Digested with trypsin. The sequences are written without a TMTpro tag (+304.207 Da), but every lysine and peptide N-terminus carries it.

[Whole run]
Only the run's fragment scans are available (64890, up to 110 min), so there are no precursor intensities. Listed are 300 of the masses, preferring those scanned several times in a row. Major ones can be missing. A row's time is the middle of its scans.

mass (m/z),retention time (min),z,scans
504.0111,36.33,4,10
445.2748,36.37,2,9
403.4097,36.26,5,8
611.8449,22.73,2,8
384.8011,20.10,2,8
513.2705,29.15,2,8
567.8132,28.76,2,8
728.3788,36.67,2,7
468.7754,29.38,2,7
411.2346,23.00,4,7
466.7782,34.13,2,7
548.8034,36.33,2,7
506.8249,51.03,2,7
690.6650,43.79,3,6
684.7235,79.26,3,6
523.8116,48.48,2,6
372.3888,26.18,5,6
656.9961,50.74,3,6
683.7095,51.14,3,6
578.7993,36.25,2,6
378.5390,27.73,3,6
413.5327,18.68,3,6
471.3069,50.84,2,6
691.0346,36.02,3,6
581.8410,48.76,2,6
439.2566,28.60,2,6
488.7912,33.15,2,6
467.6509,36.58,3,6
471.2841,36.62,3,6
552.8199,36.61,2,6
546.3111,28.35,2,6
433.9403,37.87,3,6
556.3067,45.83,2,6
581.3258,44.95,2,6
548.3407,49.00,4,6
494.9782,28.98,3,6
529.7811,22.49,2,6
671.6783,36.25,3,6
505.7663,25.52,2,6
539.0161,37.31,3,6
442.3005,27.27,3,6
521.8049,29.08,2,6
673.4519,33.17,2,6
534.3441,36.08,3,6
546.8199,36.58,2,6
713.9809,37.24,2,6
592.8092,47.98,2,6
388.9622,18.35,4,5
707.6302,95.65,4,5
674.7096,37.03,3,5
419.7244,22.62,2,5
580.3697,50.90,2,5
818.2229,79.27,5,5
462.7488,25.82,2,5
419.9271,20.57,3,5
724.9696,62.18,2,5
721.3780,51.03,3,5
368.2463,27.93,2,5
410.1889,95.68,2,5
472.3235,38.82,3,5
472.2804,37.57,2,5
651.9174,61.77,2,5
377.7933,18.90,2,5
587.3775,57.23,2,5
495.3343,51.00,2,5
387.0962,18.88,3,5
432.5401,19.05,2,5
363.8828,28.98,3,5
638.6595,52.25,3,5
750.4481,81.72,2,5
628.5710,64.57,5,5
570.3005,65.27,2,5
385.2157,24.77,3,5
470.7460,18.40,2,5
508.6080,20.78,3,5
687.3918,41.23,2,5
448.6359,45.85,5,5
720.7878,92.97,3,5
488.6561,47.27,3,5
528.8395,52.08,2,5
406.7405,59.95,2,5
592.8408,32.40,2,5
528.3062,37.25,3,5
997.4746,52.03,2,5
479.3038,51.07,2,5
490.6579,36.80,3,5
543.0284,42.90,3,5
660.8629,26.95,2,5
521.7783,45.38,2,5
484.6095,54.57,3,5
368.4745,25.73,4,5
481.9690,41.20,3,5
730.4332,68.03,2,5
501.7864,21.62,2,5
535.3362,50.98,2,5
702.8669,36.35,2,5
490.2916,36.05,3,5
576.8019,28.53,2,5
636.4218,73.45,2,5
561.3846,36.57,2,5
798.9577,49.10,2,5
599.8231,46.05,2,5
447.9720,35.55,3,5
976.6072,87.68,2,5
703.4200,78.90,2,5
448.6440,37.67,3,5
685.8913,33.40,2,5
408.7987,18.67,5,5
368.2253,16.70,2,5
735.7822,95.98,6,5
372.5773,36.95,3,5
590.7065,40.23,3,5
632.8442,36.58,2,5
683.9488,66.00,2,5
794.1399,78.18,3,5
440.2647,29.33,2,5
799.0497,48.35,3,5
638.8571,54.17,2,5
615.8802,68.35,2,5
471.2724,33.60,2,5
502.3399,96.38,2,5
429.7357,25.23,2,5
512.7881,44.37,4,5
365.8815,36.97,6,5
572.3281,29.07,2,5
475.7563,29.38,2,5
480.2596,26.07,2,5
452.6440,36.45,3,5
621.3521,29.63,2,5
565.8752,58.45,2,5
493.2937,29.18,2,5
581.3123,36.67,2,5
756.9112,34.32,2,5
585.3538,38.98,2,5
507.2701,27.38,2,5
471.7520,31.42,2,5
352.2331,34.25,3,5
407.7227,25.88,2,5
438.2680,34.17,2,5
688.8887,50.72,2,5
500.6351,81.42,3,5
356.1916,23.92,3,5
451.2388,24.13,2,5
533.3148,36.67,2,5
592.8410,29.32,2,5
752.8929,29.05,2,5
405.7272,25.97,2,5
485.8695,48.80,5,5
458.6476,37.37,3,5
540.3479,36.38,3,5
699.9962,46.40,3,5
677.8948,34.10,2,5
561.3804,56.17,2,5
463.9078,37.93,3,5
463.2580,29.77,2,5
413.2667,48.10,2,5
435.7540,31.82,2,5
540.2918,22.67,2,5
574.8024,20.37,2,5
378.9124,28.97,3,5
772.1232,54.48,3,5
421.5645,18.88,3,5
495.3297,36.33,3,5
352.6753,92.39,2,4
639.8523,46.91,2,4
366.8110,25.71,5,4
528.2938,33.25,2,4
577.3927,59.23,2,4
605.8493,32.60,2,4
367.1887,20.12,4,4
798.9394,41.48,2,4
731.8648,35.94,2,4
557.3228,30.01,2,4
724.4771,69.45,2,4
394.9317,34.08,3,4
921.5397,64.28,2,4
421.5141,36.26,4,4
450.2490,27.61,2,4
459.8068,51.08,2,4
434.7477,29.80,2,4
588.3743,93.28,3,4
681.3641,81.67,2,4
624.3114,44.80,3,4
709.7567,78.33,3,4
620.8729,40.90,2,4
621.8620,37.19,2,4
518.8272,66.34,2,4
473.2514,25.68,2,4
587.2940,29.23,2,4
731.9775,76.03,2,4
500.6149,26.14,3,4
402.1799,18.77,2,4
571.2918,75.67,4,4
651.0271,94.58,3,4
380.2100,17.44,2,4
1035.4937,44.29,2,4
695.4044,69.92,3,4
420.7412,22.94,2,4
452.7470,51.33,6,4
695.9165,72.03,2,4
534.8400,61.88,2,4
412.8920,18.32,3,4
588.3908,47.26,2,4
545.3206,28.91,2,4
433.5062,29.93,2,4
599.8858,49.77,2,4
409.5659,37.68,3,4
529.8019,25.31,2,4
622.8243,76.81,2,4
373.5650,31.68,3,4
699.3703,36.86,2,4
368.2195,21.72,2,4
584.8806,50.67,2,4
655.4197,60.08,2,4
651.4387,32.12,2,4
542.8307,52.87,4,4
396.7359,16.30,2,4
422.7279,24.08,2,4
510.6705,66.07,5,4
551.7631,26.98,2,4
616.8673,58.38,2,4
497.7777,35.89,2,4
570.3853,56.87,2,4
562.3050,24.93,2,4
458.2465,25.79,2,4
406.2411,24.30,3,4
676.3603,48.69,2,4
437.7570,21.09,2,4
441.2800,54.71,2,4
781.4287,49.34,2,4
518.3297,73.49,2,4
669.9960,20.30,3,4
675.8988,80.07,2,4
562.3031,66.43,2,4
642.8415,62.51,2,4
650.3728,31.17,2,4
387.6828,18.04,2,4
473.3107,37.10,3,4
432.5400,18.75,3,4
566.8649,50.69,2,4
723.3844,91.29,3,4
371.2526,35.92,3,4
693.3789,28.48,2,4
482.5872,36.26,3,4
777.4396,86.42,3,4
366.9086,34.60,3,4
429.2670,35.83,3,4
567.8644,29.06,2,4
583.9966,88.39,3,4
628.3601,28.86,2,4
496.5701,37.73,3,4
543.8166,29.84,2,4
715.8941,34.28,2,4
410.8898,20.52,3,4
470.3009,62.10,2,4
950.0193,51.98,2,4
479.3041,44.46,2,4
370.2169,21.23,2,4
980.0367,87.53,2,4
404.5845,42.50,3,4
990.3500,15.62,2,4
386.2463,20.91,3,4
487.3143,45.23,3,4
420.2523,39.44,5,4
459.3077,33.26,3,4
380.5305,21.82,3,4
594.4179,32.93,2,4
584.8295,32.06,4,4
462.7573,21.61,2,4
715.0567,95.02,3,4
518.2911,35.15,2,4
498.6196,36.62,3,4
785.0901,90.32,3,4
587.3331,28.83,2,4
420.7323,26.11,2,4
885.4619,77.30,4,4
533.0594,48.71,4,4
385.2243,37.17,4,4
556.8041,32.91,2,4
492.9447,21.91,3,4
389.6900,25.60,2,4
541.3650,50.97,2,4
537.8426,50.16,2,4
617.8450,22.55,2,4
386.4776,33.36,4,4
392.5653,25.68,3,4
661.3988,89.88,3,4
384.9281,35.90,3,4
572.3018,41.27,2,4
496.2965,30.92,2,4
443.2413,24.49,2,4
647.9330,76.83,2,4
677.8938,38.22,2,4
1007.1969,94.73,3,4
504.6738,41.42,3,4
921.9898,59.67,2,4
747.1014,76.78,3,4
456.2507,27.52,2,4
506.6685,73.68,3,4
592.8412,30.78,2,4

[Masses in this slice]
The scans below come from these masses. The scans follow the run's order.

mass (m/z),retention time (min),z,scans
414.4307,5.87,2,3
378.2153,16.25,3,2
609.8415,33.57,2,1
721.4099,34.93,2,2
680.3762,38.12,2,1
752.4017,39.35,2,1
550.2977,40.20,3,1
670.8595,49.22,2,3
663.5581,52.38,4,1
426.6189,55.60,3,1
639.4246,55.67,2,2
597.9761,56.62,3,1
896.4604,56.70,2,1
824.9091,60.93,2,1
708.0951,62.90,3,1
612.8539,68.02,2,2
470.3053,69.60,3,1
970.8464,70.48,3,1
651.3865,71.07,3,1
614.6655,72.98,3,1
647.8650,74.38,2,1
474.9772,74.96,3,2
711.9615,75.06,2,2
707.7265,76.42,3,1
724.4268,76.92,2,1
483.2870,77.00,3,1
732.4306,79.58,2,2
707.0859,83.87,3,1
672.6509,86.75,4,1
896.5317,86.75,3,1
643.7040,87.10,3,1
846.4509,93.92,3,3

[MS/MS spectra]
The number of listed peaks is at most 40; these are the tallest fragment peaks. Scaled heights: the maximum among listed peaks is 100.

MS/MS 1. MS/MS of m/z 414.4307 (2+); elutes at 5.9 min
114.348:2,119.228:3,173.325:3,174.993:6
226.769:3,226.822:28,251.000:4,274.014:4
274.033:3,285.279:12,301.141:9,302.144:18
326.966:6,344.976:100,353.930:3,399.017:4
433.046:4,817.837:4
Peptide: no peptide assigned

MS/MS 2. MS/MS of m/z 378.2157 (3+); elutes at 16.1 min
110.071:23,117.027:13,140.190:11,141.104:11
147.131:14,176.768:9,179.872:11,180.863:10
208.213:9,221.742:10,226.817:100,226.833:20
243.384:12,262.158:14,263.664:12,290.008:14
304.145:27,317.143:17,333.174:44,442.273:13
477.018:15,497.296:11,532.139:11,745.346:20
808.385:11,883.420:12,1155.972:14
Peptide: no peptide assigned

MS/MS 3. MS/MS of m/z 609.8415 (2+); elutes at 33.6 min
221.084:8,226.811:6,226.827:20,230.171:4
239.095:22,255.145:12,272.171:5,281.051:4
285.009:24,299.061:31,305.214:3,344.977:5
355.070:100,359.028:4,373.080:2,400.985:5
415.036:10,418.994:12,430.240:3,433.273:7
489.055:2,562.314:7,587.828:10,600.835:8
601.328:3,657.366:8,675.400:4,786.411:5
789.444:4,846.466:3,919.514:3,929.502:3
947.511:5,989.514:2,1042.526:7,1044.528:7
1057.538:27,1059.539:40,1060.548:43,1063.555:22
Peptide: QELNGTPR
Probability correct: 99%
Fragment matches: 255.145 [y2-17], 657.366 [y6], 600.835 [precursor-18^2], 562.314 [b2], 433.273 [b1], 272.171 [y2], 947.511 [b6], 786.411 [y7], 675.400 [b3], 789.444 [b4], 305.214 [intact tag], 846.466 [b5], 430.240 [y4], 601.328 [precursor-17^2], 919.514 [a6], 929.502 [b6-18]

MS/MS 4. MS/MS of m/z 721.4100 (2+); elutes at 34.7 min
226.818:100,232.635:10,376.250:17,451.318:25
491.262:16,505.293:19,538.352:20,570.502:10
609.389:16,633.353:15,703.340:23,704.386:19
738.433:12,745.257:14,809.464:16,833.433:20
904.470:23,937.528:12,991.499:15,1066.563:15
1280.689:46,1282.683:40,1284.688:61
Peptide: AEQAEASK
Probability correct: 99%
Fragment matches: 451.318 [y1], 904.470 [b6], 833.433 [b5], 538.352 [y2], 505.293 [b2], 704.386 [b4], 376.250 [b1], 609.389 [y3], 809.464 [y5], 991.499 [b7], 1066.563 [y7], 633.353 [b3], 738.433 [y4], 937.528 [y6]

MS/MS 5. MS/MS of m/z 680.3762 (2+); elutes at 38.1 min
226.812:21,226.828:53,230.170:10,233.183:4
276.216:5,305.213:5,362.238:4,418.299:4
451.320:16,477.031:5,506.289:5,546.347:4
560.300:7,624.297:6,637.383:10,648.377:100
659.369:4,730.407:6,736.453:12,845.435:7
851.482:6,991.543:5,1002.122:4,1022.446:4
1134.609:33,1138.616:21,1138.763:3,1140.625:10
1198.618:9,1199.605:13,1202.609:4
Peptide: GM[+15.9949]DVADK
Probability correct: 90%
Fragment matches: 648.377 [precursor-64^2], 451.320 [y1], 736.453 [y4], 637.383 [y3], 560.300 [b3-64], 845.435 [b6-64], 730.407 [b5-64], 851.482 [y5], 624.297 [b3], 305.213 [intact tag], 659.369 [b4-64], 362.238 [b1]

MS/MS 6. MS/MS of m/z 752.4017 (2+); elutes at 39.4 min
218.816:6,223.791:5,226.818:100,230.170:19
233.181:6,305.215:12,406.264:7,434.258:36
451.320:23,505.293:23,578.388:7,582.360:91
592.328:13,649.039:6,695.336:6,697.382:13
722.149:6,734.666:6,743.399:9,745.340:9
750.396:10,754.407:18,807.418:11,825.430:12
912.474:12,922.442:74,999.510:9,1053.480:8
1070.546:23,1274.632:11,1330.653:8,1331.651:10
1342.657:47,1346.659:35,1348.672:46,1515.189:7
Peptide: EASGTGN[+0.9840]MK
Probability correct: 99%
Fragment matches: 582.360 [y2], 922.442 [b7], 434.258 [b1], 1070.546 [y8], 505.293 [b2], 451.320 [y1], 754.407 [y4], 592.328 [b3], 697.382 [y3], 305.215 [intact tag], 912.474 [y6], 807.418 [b6], 750.396 [b5], 999.510 [y7], 743.399 [precursor-18^2], 1053.480 [b8], 406.264 [a1]

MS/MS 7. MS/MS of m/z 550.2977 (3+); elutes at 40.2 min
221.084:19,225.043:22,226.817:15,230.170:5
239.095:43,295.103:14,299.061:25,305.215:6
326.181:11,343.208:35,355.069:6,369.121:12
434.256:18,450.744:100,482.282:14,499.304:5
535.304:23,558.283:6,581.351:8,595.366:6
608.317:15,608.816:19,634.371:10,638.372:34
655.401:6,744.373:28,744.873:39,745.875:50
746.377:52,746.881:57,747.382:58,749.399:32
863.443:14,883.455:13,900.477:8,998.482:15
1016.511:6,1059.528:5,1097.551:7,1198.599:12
Peptide: ETVDNMGVRPAR
Probability correct: 99%
Fragment matches: 450.744 [y8^2], 343.208 [y3], 638.372 [y6-17], 749.399 [b4], 535.304 [b2], 608.816 [y11^2 isotope], 434.256 [b1], 608.317 [y11^2], 998.482 [y9-17], 482.282 [y4-17], 863.443 [b5], 883.455 [y8-17], 1198.599 [y11-17], 326.181 [y3-17], 634.371 [b3], 900.477 [y8], 581.351 [y5-17], 1097.551 [y10-17], 655.401 [y6], 305.215 [intact tag]

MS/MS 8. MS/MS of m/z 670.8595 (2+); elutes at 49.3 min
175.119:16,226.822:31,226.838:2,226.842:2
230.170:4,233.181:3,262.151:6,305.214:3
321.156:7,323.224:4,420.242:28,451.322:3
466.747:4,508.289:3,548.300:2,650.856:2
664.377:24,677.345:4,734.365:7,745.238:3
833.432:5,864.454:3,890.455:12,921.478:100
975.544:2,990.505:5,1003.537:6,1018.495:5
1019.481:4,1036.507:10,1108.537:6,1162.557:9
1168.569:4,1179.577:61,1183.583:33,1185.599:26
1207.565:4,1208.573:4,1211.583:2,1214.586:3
Peptide: N[+0.9840]GAEGVGLYR
Probability correct: 99%
Fragment matches: 921.478 [y9], 420.242 [b1], 664.377 [y6], 175.119 [y1], 890.455 [b7], 734.365 [b5], 321.156 [y2-17], 1003.537 [b8], 833.432 [b6], 677.345 [b4], 305.214 [intact tag], 864.454 [y8], 508.289 [y4], 975.544 [a8], 548.300 [b3]

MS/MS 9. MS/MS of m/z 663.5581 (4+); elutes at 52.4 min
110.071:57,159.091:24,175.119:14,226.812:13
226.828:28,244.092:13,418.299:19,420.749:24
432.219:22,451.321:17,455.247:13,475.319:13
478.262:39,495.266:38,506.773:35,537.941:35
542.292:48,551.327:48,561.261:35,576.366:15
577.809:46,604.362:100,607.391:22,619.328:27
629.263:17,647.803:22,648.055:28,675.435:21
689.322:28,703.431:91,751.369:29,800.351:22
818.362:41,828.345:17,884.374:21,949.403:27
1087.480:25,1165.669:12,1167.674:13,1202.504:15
Peptide: IGEVHDGDATMDWMVQEQER selected as M+1
Probability correct: 95%
Fragment matches: 604.362 [b3], 703.431 [b4], 110.071 [imm H], 478.262 [b6^2], 561.261 [y4], 506.773 [b7^2], 689.322 [y5], 159.091 [imm W], 420.749 [b5^2], 432.219 [y3], 675.435 [a4], 418.299 [b1], 576.366 [a3], 175.119 [y1], 244.092 [internal-GDA], 475.319 [b2]

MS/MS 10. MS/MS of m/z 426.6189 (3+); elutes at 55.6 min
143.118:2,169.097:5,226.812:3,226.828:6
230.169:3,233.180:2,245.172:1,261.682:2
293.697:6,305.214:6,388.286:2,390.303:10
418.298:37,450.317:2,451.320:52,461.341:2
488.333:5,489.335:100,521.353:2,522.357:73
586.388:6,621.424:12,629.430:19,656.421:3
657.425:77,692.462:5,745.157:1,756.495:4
Peptide: IAPAVAK
Probability correct: 99%
Fragment matches: 489.335 [b2], 657.425 [b4], 522.357 [y2], 451.320 [y1], 418.298 [b1], 629.430 [a4], 621.424 [y3], 390.303 [a1], 305.214 [intact tag], 586.388 [b3], 692.462 [y4], 169.097 [internal-AP], 756.495 [b5], 461.341 [a2], 261.682 [y2^2]

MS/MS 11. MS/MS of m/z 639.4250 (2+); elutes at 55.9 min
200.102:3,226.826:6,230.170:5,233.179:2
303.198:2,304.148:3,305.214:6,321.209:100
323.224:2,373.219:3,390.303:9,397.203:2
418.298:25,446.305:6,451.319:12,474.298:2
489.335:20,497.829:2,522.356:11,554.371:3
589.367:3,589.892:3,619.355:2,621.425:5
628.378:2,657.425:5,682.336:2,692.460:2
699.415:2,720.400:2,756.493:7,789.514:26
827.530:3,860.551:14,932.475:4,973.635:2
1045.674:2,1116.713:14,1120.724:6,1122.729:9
Same neutral mass as scan 10, in a different charge state and at about the same time. Recurring here: that scan's b1, b2, b4, b5, y1, y2, y3 and y4.
Peptide: IAPAVAK
Probability correct: 99%
Fragment matches: 789.514 [y5], 418.298 [b1], 489.335 [b2], 860.551 [y6], 451.319 [y1], 522.356 [y2], 390.303 [a1], 756.493 [b5], 305.214 [intact tag], 657.425 [b4], 621.425 [y3], 827.530 [b6], 692.460 [y4]

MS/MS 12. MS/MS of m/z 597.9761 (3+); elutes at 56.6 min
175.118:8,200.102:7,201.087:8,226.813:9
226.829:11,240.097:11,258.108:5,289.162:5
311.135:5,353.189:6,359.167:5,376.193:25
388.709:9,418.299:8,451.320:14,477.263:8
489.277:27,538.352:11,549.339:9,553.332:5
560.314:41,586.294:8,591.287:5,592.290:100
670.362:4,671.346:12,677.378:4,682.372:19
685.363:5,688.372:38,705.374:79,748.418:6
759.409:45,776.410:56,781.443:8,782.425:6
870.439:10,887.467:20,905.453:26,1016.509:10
Peptide: GDDLAEQAQALSNR
Probability correct: 99%
Fragment matches: 592.290 [b3], 705.374 [b4], 776.410 [b5], 759.409 [y7], 560.314 [y5], 688.372 [y6], 489.277 [y4], 905.453 [b6], 376.193 [y3], 887.467 [y8], 671.346 [y6-17], 240.097 [internal-EQ-18], 870.439 [y8-17], 1016.509 [y9], 201.087 [internal-AE], 175.118 [y1], 477.263 [b2], 200.102 [internal-QA], 748.418 [a5], 258.108 [internal-EQ], 359.167 [y3-17], 289.162 [y2], 677.378 [a4], 670.362 [y6-18]

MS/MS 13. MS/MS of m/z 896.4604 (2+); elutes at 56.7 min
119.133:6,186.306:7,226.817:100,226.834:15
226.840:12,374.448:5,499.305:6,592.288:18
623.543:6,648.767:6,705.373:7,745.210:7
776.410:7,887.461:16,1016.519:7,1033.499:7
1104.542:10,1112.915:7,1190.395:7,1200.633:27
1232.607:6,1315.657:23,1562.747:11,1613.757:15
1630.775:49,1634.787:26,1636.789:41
The same neutral mass as scan 12, at another charge and at about the same time. Shared peaks include that scan's b3, b4, b5, y8 and y9.
Peptide: GDDLAEQAQALSNR
Probability correct: 99%
Fragment matches: 1200.633 [y11], 1315.657 [y12], 592.288 [b3], 887.461 [y8], 1104.542 [b8], 776.410 [b5], 1033.499 [b7], 705.373 [b4], 1016.519 [y9], 1232.607 [b9]

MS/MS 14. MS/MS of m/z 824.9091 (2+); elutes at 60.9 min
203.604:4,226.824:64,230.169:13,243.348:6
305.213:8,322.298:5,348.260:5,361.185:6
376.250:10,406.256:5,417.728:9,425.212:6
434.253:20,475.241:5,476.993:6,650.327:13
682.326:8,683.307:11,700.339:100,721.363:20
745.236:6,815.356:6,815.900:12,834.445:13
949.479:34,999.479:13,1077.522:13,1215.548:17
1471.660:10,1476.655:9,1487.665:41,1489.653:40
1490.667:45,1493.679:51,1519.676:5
Peptide: ESEALDQFYSR
Probability correct: 99%
Fragment matches: 700.339 [y5], 949.479 [b6], 721.363 [b4], 434.253 [b1], 1215.548 [y10], 650.327 [b3], 1077.522 [b7], 999.479 [y8], 834.445 [b5], 815.900 [precursor-18^2], 683.307 [y5-17], 305.213 [intact tag], 682.326 [y5-18], 815.356 [y6], 425.212 [y3], 406.256 [a1]

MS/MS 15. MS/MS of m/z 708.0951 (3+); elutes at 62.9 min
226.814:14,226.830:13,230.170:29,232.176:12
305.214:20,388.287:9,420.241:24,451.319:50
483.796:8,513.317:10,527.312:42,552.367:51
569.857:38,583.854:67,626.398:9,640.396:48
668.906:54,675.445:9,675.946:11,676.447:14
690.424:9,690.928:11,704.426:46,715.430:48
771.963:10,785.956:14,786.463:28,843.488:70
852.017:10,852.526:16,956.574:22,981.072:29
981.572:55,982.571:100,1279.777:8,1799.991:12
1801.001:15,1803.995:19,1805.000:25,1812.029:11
Peptide: DKGGSLLGAYTK
Probability correct: 99%
Fragment matches: 843.488 [y5], 583.854 [b6^2], 668.906 [b8^2], 552.367 [y2], 451.319 [y1], 640.396 [b7^2], 715.430 [y3], 704.426 [b9^2], 527.312 [b5^2], 786.463 [y4], 420.241 [b1], 956.574 [y6], 305.214 [intact tag], 785.956 [b10^2], 852.017 [y11^2], 1279.777 [b7], 483.796 [b4^2]

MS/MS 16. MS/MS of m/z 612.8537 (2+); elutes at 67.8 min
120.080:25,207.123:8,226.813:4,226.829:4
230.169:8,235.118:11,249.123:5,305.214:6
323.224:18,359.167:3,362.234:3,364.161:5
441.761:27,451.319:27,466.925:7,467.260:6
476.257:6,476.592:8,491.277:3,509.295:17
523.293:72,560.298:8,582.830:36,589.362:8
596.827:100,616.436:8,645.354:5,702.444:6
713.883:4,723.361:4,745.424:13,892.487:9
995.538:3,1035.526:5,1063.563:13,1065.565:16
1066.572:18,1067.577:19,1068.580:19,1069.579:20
Peptide: GLNIFNSR
Probability correct: 90%
Fragment matches: 120.080 [imm F], 589.362 [b3], 305.214 [intact tag], 702.444 [b4], 362.234 [b1], 359.167 [y3-17]

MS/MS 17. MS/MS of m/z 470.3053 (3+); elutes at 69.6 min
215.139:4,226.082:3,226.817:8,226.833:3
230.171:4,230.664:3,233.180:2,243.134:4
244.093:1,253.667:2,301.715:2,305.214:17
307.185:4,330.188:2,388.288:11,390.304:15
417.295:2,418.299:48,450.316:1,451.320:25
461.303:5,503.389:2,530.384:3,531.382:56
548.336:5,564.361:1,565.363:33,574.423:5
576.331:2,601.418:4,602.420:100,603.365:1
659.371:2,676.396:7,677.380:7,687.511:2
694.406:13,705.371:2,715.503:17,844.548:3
Peptide: IIALENK
Probability correct: 95%
Fragment matches: 602.420 [b3], 531.382 [b2], 418.299 [b1], 565.363 [y2], 451.320 [y1], 715.503 [b4], 305.214 [intact tag], 390.304 [a1], 694.406 [y3], 677.380 [y3-17], 676.396 [y3-18], 574.423 [a3], 548.336 [y2-17], 215.139 [internal-LE-28], 243.134 [internal-LE], 844.548 [b5], 226.082 [internal-EN-18], 503.389 [a2], 687.511 [a4], 244.093 [internal-EN]

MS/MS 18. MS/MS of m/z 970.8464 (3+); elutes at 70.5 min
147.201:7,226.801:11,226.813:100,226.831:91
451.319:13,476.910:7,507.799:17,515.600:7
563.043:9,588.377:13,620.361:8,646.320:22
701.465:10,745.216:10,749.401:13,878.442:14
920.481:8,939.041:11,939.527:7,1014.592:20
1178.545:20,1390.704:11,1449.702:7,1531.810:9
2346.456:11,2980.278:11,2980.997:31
Peptide: DVTEEEGNIVIYTEPTDLHK
Probability correct: 90%
Fragment matches: 1178.545 [b8], 1014.592 [y6], 507.799 [y6^2], 878.442 [b5], 588.377 [y2], 451.319 [y1], 749.401 [b4], 1390.704 [b10], 701.465 [y3], 620.361 [b3]

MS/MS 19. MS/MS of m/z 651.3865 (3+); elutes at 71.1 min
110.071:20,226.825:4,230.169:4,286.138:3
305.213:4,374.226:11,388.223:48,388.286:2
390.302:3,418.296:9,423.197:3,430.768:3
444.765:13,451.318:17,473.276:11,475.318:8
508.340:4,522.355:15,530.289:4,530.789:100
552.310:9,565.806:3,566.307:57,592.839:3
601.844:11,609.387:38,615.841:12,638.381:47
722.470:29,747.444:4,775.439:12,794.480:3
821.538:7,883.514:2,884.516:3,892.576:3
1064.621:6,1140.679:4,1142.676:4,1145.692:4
Peptide: IGYHLGDAVLSAK
Probability correct: 99%
Fragment matches: 530.789 [b7^2], 566.307 [b8^2], 388.223 [b4^2], 638.381 [b3], 609.387 [y3], 722.470 [y4], 110.071 [imm H], 451.318 [y1], 522.355 [y2], 444.765 [b5^2], 775.439 [b4], 615.841 [b9^2], 473.276 [b6^2], 418.296 [b1], 475.318 [b2], 821.538 [y5], 1064.621 [y8], 305.213 [intact tag], 747.444 [a4], 892.576 [y6], 390.302 [a1], 286.138 [internal-LGD], 423.197 [internal-HLGD]

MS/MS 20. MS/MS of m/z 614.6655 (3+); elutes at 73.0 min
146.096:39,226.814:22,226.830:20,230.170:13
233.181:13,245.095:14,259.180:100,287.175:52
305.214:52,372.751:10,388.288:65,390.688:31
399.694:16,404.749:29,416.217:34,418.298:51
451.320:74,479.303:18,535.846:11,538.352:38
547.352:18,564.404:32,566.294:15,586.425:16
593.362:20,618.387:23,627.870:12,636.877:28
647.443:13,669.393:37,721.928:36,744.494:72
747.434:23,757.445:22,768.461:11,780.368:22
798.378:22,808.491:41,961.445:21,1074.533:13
Peptide: M[+15.9949]NMTYLVMSK
Probability correct: 95%
Fragment matches: 451.320 [y1], 305.214 [intact tag], 538.352 [y2], 669.393 [y3], 798.378 [b4], 780.368 [b4-18], 961.445 [b5], 566.294 [b2], 1074.533 [b6], 768.461 [y4]

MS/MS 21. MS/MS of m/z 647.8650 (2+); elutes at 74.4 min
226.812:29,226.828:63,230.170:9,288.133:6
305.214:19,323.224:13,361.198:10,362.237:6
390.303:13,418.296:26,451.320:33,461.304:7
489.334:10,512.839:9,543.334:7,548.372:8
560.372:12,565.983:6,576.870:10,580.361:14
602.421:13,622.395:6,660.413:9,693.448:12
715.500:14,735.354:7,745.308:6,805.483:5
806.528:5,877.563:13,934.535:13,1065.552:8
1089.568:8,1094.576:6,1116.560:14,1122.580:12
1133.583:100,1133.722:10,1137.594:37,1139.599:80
Peptide: GVVSWTWR
Probability correct: 90%
Fragment matches: 305.214 [intact tag], 934.535 [b6], 560.372 [b3], 361.198 [y2], 735.354 [y5], 461.304 [b2], 362.237 [b1]

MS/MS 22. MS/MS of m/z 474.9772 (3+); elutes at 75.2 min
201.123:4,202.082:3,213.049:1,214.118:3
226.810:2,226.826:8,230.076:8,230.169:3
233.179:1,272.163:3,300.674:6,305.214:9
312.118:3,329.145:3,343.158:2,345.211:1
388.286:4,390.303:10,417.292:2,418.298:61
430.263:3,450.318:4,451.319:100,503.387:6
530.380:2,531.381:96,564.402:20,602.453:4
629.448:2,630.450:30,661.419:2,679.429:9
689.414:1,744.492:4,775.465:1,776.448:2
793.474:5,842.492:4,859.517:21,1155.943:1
Peptide: LLVNDLK
Probability correct: 99%
Fragment matches: 451.319 [y1], 531.381 [b2], 418.298 [b1], 630.450 [b3], 859.517 [b5], 564.402 [y2], 390.303 [a1], 679.429 [y3], 305.214 [intact tag], 230.076 [internal-ND], 503.387 [a2], 793.474 [y4], 602.453 [a3], 842.492 [b5-17], 744.492 [b4], 329.145 [internal-VND], 202.082 [internal-ND-28], 214.118 [internal-VN], 776.448 [y4-17], 343.158 [internal-NDL], 661.419 [y3-18], 775.465 [y4-18]

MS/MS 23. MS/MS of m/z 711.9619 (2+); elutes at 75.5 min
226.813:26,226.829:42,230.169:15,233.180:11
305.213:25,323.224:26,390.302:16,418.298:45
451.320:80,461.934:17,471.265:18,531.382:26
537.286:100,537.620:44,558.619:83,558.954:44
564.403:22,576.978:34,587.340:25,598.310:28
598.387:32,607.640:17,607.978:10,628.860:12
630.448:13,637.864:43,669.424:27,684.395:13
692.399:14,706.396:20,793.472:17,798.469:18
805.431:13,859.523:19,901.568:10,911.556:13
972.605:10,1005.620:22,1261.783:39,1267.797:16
The same neutral mass as scan 22, at another charge and at about the same time. Shared peaks include scan 22's b1, b2, b3, b5, y1, y2 and y4.
Peptide: LLVNDLK
Probability correct: 95%
Fragment matches: 451.320 [y1], 418.298 [b1], 531.382 [b2], 305.213 [intact tag], 564.403 [y2], 1005.620 [y6], 859.523 [b5], 793.472 [y4], 390.302 [a1], 630.448 [b3], 972.605 [b6]

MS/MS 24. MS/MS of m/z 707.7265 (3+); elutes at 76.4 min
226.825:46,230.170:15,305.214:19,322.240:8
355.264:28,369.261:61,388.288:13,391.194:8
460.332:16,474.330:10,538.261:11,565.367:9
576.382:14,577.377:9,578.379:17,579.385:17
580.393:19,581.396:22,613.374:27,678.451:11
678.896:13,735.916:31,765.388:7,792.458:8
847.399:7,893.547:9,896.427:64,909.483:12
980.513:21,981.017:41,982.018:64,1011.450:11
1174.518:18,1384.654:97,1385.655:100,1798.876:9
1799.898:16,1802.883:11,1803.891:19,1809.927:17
Peptide: KPIYDMNIFSER
Probability correct: 99%
Fragment matches: 1385.655 [y11 isotope], 1384.654 [y11], 896.427 [y7], 369.261 [b1^2], 735.916 [b7^2], 613.374 [b5^2], 305.214 [intact tag], 1174.518 [y9], 678.896 [b6^2], 1011.450 [y8], 538.261 [y4], 474.330 [b3^2], 792.458 [b8^2], 391.194 [y3], 765.388 [y6]

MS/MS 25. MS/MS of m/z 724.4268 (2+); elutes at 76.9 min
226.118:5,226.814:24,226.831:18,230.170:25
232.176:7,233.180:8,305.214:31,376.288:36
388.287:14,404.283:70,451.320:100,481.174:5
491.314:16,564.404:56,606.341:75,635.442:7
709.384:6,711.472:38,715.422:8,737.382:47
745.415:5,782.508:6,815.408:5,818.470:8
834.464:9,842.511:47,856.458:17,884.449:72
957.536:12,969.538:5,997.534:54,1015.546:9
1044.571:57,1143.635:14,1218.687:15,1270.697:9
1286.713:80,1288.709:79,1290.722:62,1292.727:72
Peptide: VSDMFLK
Probability correct: 99%
Fragment matches: 451.320 [y1], 606.341 [b3], 884.449 [b5], 404.283 [b1], 1044.571 [y6], 564.404 [y2], 997.534 [b6], 737.382 [b4], 842.511 [y4], 711.472 [y3], 376.288 [a1], 305.214 [intact tag], 856.458 [a5], 491.314 [b2], 957.536 [y5], 715.422 [precursor-18^2], 709.384 [a4], 969.538 [a6], 481.174 [internal-SDMF]

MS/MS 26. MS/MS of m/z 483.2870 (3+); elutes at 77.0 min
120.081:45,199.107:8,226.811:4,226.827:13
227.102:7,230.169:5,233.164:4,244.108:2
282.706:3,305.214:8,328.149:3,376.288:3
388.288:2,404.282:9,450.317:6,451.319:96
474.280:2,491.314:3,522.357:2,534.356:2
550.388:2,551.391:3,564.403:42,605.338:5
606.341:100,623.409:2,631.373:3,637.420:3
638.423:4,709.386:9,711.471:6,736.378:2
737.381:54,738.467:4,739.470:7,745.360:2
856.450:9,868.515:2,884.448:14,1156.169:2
The same neutral mass as scan 25, at another charge and at about the same time. Recurring here: that scan's b1, b2, b3, b4, b5, y1, y2 and y3.
Peptide: VSDMFLK
Probability correct: 98%
Fragment matches: 606.341 [b3], 451.319 [y1], 737.381 [b4], 120.081 [imm F], 564.403 [y2], 884.448 [b5], 709.386 [a4], 404.282 [b1], 856.450 [a5], 305.214 [intact tag], 711.471 [y3], 491.314 [b2], 376.288 [a1], 282.706 [y2^2]

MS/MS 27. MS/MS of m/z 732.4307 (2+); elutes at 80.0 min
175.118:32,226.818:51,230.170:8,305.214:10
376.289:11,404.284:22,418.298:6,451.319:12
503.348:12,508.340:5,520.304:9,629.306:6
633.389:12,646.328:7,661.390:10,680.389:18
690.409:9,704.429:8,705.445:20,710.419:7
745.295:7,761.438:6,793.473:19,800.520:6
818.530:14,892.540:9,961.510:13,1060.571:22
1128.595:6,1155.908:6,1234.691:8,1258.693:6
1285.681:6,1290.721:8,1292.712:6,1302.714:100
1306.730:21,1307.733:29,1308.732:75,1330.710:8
Peptide: VVTTLWAVDR
Probability correct: 99%
Fragment matches: 175.118 [y1], 404.284 [b1], 1060.571 [y9], 705.445 [b4], 818.530 [b5], 961.510 [y8], 503.348 [b2], 376.289 [a1], 305.214 [intact tag], 646.328 [y5], 629.306 [y5-17], 800.520 [b5-18]

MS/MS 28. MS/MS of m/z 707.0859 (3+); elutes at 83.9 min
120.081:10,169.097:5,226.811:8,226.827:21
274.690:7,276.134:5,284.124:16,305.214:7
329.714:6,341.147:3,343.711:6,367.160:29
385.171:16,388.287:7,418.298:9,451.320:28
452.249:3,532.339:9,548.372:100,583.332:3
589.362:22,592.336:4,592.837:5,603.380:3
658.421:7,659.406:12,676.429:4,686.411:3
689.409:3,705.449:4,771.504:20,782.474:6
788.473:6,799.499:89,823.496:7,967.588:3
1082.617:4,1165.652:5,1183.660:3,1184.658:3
Peptide: LNGPLPADTLFQPK
Probability correct: 99%
Fragment matches: 548.372 [y2], 799.499 [b5], 451.320 [y1], 589.362 [b3], 771.504 [a5], 284.124 [internal-PAD], 385.171 [internal-PADT], 659.406 [y3-17], 120.081 [imm F], 418.298 [b1], 532.339 [b2], 274.690 [y2^2], 823.496 [y4], 305.214 [intact tag], 658.421 [y3-18], 782.474 [b5-17], 169.097 [internal-PA], 1165.652 [b9-18], 276.134 [internal-FQ], 676.429 [y3], 1082.617 [b8], 967.588 [b7], 686.411 [b4], 1184.658 [b9 isotope], 1183.660 [b9]

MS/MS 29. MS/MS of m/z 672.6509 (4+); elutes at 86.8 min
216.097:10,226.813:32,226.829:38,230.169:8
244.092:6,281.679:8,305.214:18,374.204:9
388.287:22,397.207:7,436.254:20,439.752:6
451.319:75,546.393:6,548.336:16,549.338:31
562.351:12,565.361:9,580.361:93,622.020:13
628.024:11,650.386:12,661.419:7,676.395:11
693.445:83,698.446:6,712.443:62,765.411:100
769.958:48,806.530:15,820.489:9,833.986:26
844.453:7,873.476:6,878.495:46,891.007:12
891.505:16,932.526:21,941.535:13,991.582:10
Peptide: MITDLLKDQNTLLEK
Probability correct: 99%
Fragment matches: 765.411 [b4], 580.361 [y2], 693.445 [y3], 451.319 [y1], 712.443 [b7^2], 769.958 [b8^2], 878.495 [b5], 549.338 [b2], 833.986 [b9^2], 932.526 [b11-18^2], 436.254 [b1], 305.214 [intact tag], 891.505 [b10^2 isotope], 548.336 [internal-KD], 806.530 [y4], 941.535 [b11^2], 891.007 [b10^2], 562.351 [y2-18], 650.386 [b3], 676.395 [internal-KDQ], 991.582 [b6], 216.097 [internal-NT], 281.679 [y2-18^2], 661.419 [internal-LKD], 244.092 [internal-DQ], 546.393 [internal-LK]

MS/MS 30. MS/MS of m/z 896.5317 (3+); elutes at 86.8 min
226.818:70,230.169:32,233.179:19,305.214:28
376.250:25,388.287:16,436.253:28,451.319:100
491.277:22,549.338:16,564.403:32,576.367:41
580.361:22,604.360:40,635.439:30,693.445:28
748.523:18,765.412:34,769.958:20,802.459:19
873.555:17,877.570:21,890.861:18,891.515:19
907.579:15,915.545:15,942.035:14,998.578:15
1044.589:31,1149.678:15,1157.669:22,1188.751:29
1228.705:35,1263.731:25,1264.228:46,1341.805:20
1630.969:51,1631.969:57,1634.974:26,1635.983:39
The same neutral mass as scan 29, at another charge and at about the same time. Shared peaks include that scan's b1, b2, b4, b8^2, y1, y2 and y3.
Peptide: MITDLLKDQNTLLEK
Probability correct: 99%
Fragment matches: 451.319 [y1], 765.412 [b4], 436.253 [b1], 693.445 [y3], 305.214 [intact tag], 580.361 [y2], 769.958 [b8^2], 890.861 [precursor-17^3], 549.338 [b2], 907.579 [y5], 1149.678 [y7]

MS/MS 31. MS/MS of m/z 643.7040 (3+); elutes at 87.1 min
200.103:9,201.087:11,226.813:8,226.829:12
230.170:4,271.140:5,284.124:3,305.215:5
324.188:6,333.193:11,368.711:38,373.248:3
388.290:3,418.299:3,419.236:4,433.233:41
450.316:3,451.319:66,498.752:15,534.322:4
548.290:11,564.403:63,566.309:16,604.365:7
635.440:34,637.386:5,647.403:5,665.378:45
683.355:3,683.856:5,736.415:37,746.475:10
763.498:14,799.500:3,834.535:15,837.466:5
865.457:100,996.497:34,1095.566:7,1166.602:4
Peptide: SSSVAEMVAQALK
Probability correct: 99%
Fragment matches: 865.457 [b6], 451.319 [y1], 564.403 [y2], 665.378 [b4], 736.415 [b5], 996.497 [b7], 635.440 [y3], 566.309 [b3], 834.535 [y5], 763.498 [y4], 201.087 [internal-AE], 746.475 [y4-17], 200.103 [internal-AQ], 1095.566 [b8], 637.386 [a4], 305.215 [intact tag], 271.140 [internal-AQA], 837.466 [a6], 1166.602 [b9]

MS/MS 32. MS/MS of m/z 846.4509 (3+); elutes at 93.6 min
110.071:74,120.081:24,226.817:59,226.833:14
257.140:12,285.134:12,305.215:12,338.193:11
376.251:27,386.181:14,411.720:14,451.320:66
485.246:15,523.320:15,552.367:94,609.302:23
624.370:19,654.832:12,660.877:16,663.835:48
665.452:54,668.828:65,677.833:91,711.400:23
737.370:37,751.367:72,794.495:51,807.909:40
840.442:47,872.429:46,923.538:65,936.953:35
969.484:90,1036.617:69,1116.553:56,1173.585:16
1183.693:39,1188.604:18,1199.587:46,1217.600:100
Peptide: AFTSEEFTHFLEELTK
Probability correct: 99%
Fragment matches: 1217.600 [b8], 552.367 [y2], 677.833 [b9^2], 969.484 [b6], 110.071 [imm H], 751.367 [b10^2], 1036.617 [y6], 451.320 [y1], 668.828 [b9-18^2], 923.538 [y5], 1116.553 [b7], 665.452 [y3], 794.495 [y4], 840.442 [b5], 1199.587 [b8-18], 872.429 [b12^2], 807.909 [b11^2], 1183.693 [y7], 936.953 [b13^2], 376.251 [b1], 120.081 [imm F], 711.400 [b4], 624.370 [b3], 660.877 [y8^2], 523.320 [b2], 386.181 [internal-FTH], 305.215 [intact tag], 285.134 [internal-HF], 257.140 [internal-HF-28]

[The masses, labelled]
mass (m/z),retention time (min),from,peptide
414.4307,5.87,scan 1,unlabelled
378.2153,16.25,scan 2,unlabelled
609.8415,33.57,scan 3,QELNGTPR
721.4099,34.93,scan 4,AEQAEASK
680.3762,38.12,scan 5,GM[+15.9949]DVADK
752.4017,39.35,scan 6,EASGTGN[+0.9840]MK
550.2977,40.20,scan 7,ETVDNMGVRPAR
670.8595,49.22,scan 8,N[+0.9840]GAEGVGLYR
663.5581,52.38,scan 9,IGEVHDGDATMDWMVQEQER selected as M+1
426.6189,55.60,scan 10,IAPAVAK
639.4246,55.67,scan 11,IAPAVAK
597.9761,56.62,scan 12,GDDLAEQAQALSNR
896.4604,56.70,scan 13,GDDLAEQAQALSNR
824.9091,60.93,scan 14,ESEALDQFYSR
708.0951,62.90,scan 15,DKGGSLLGAYTK
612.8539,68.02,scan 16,GLNIFNSR
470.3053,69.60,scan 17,IIALENK
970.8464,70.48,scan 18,DVTEEEGNIVIYTEPTDLHK
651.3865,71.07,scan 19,IGYHLGDAVLSAK
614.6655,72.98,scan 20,M[+15.9949]NMTYLVMSK
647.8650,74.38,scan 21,GVVSWTWR
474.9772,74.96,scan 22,LLVNDLK
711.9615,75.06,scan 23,LLVNDLK
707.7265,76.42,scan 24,KPIYDMNIFSER
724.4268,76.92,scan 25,VSDMFLK
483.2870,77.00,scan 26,VSDMFLK
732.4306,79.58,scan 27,VVTTLWAVDR
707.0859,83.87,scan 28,LNGPLPADTLFQPK
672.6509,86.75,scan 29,MITDLLKDQNTLLEK
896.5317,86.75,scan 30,MITDLLKDQNTLLEK
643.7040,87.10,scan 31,SSSVAEMVAQALK
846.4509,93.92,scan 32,AFTSEEFTHFLEELTK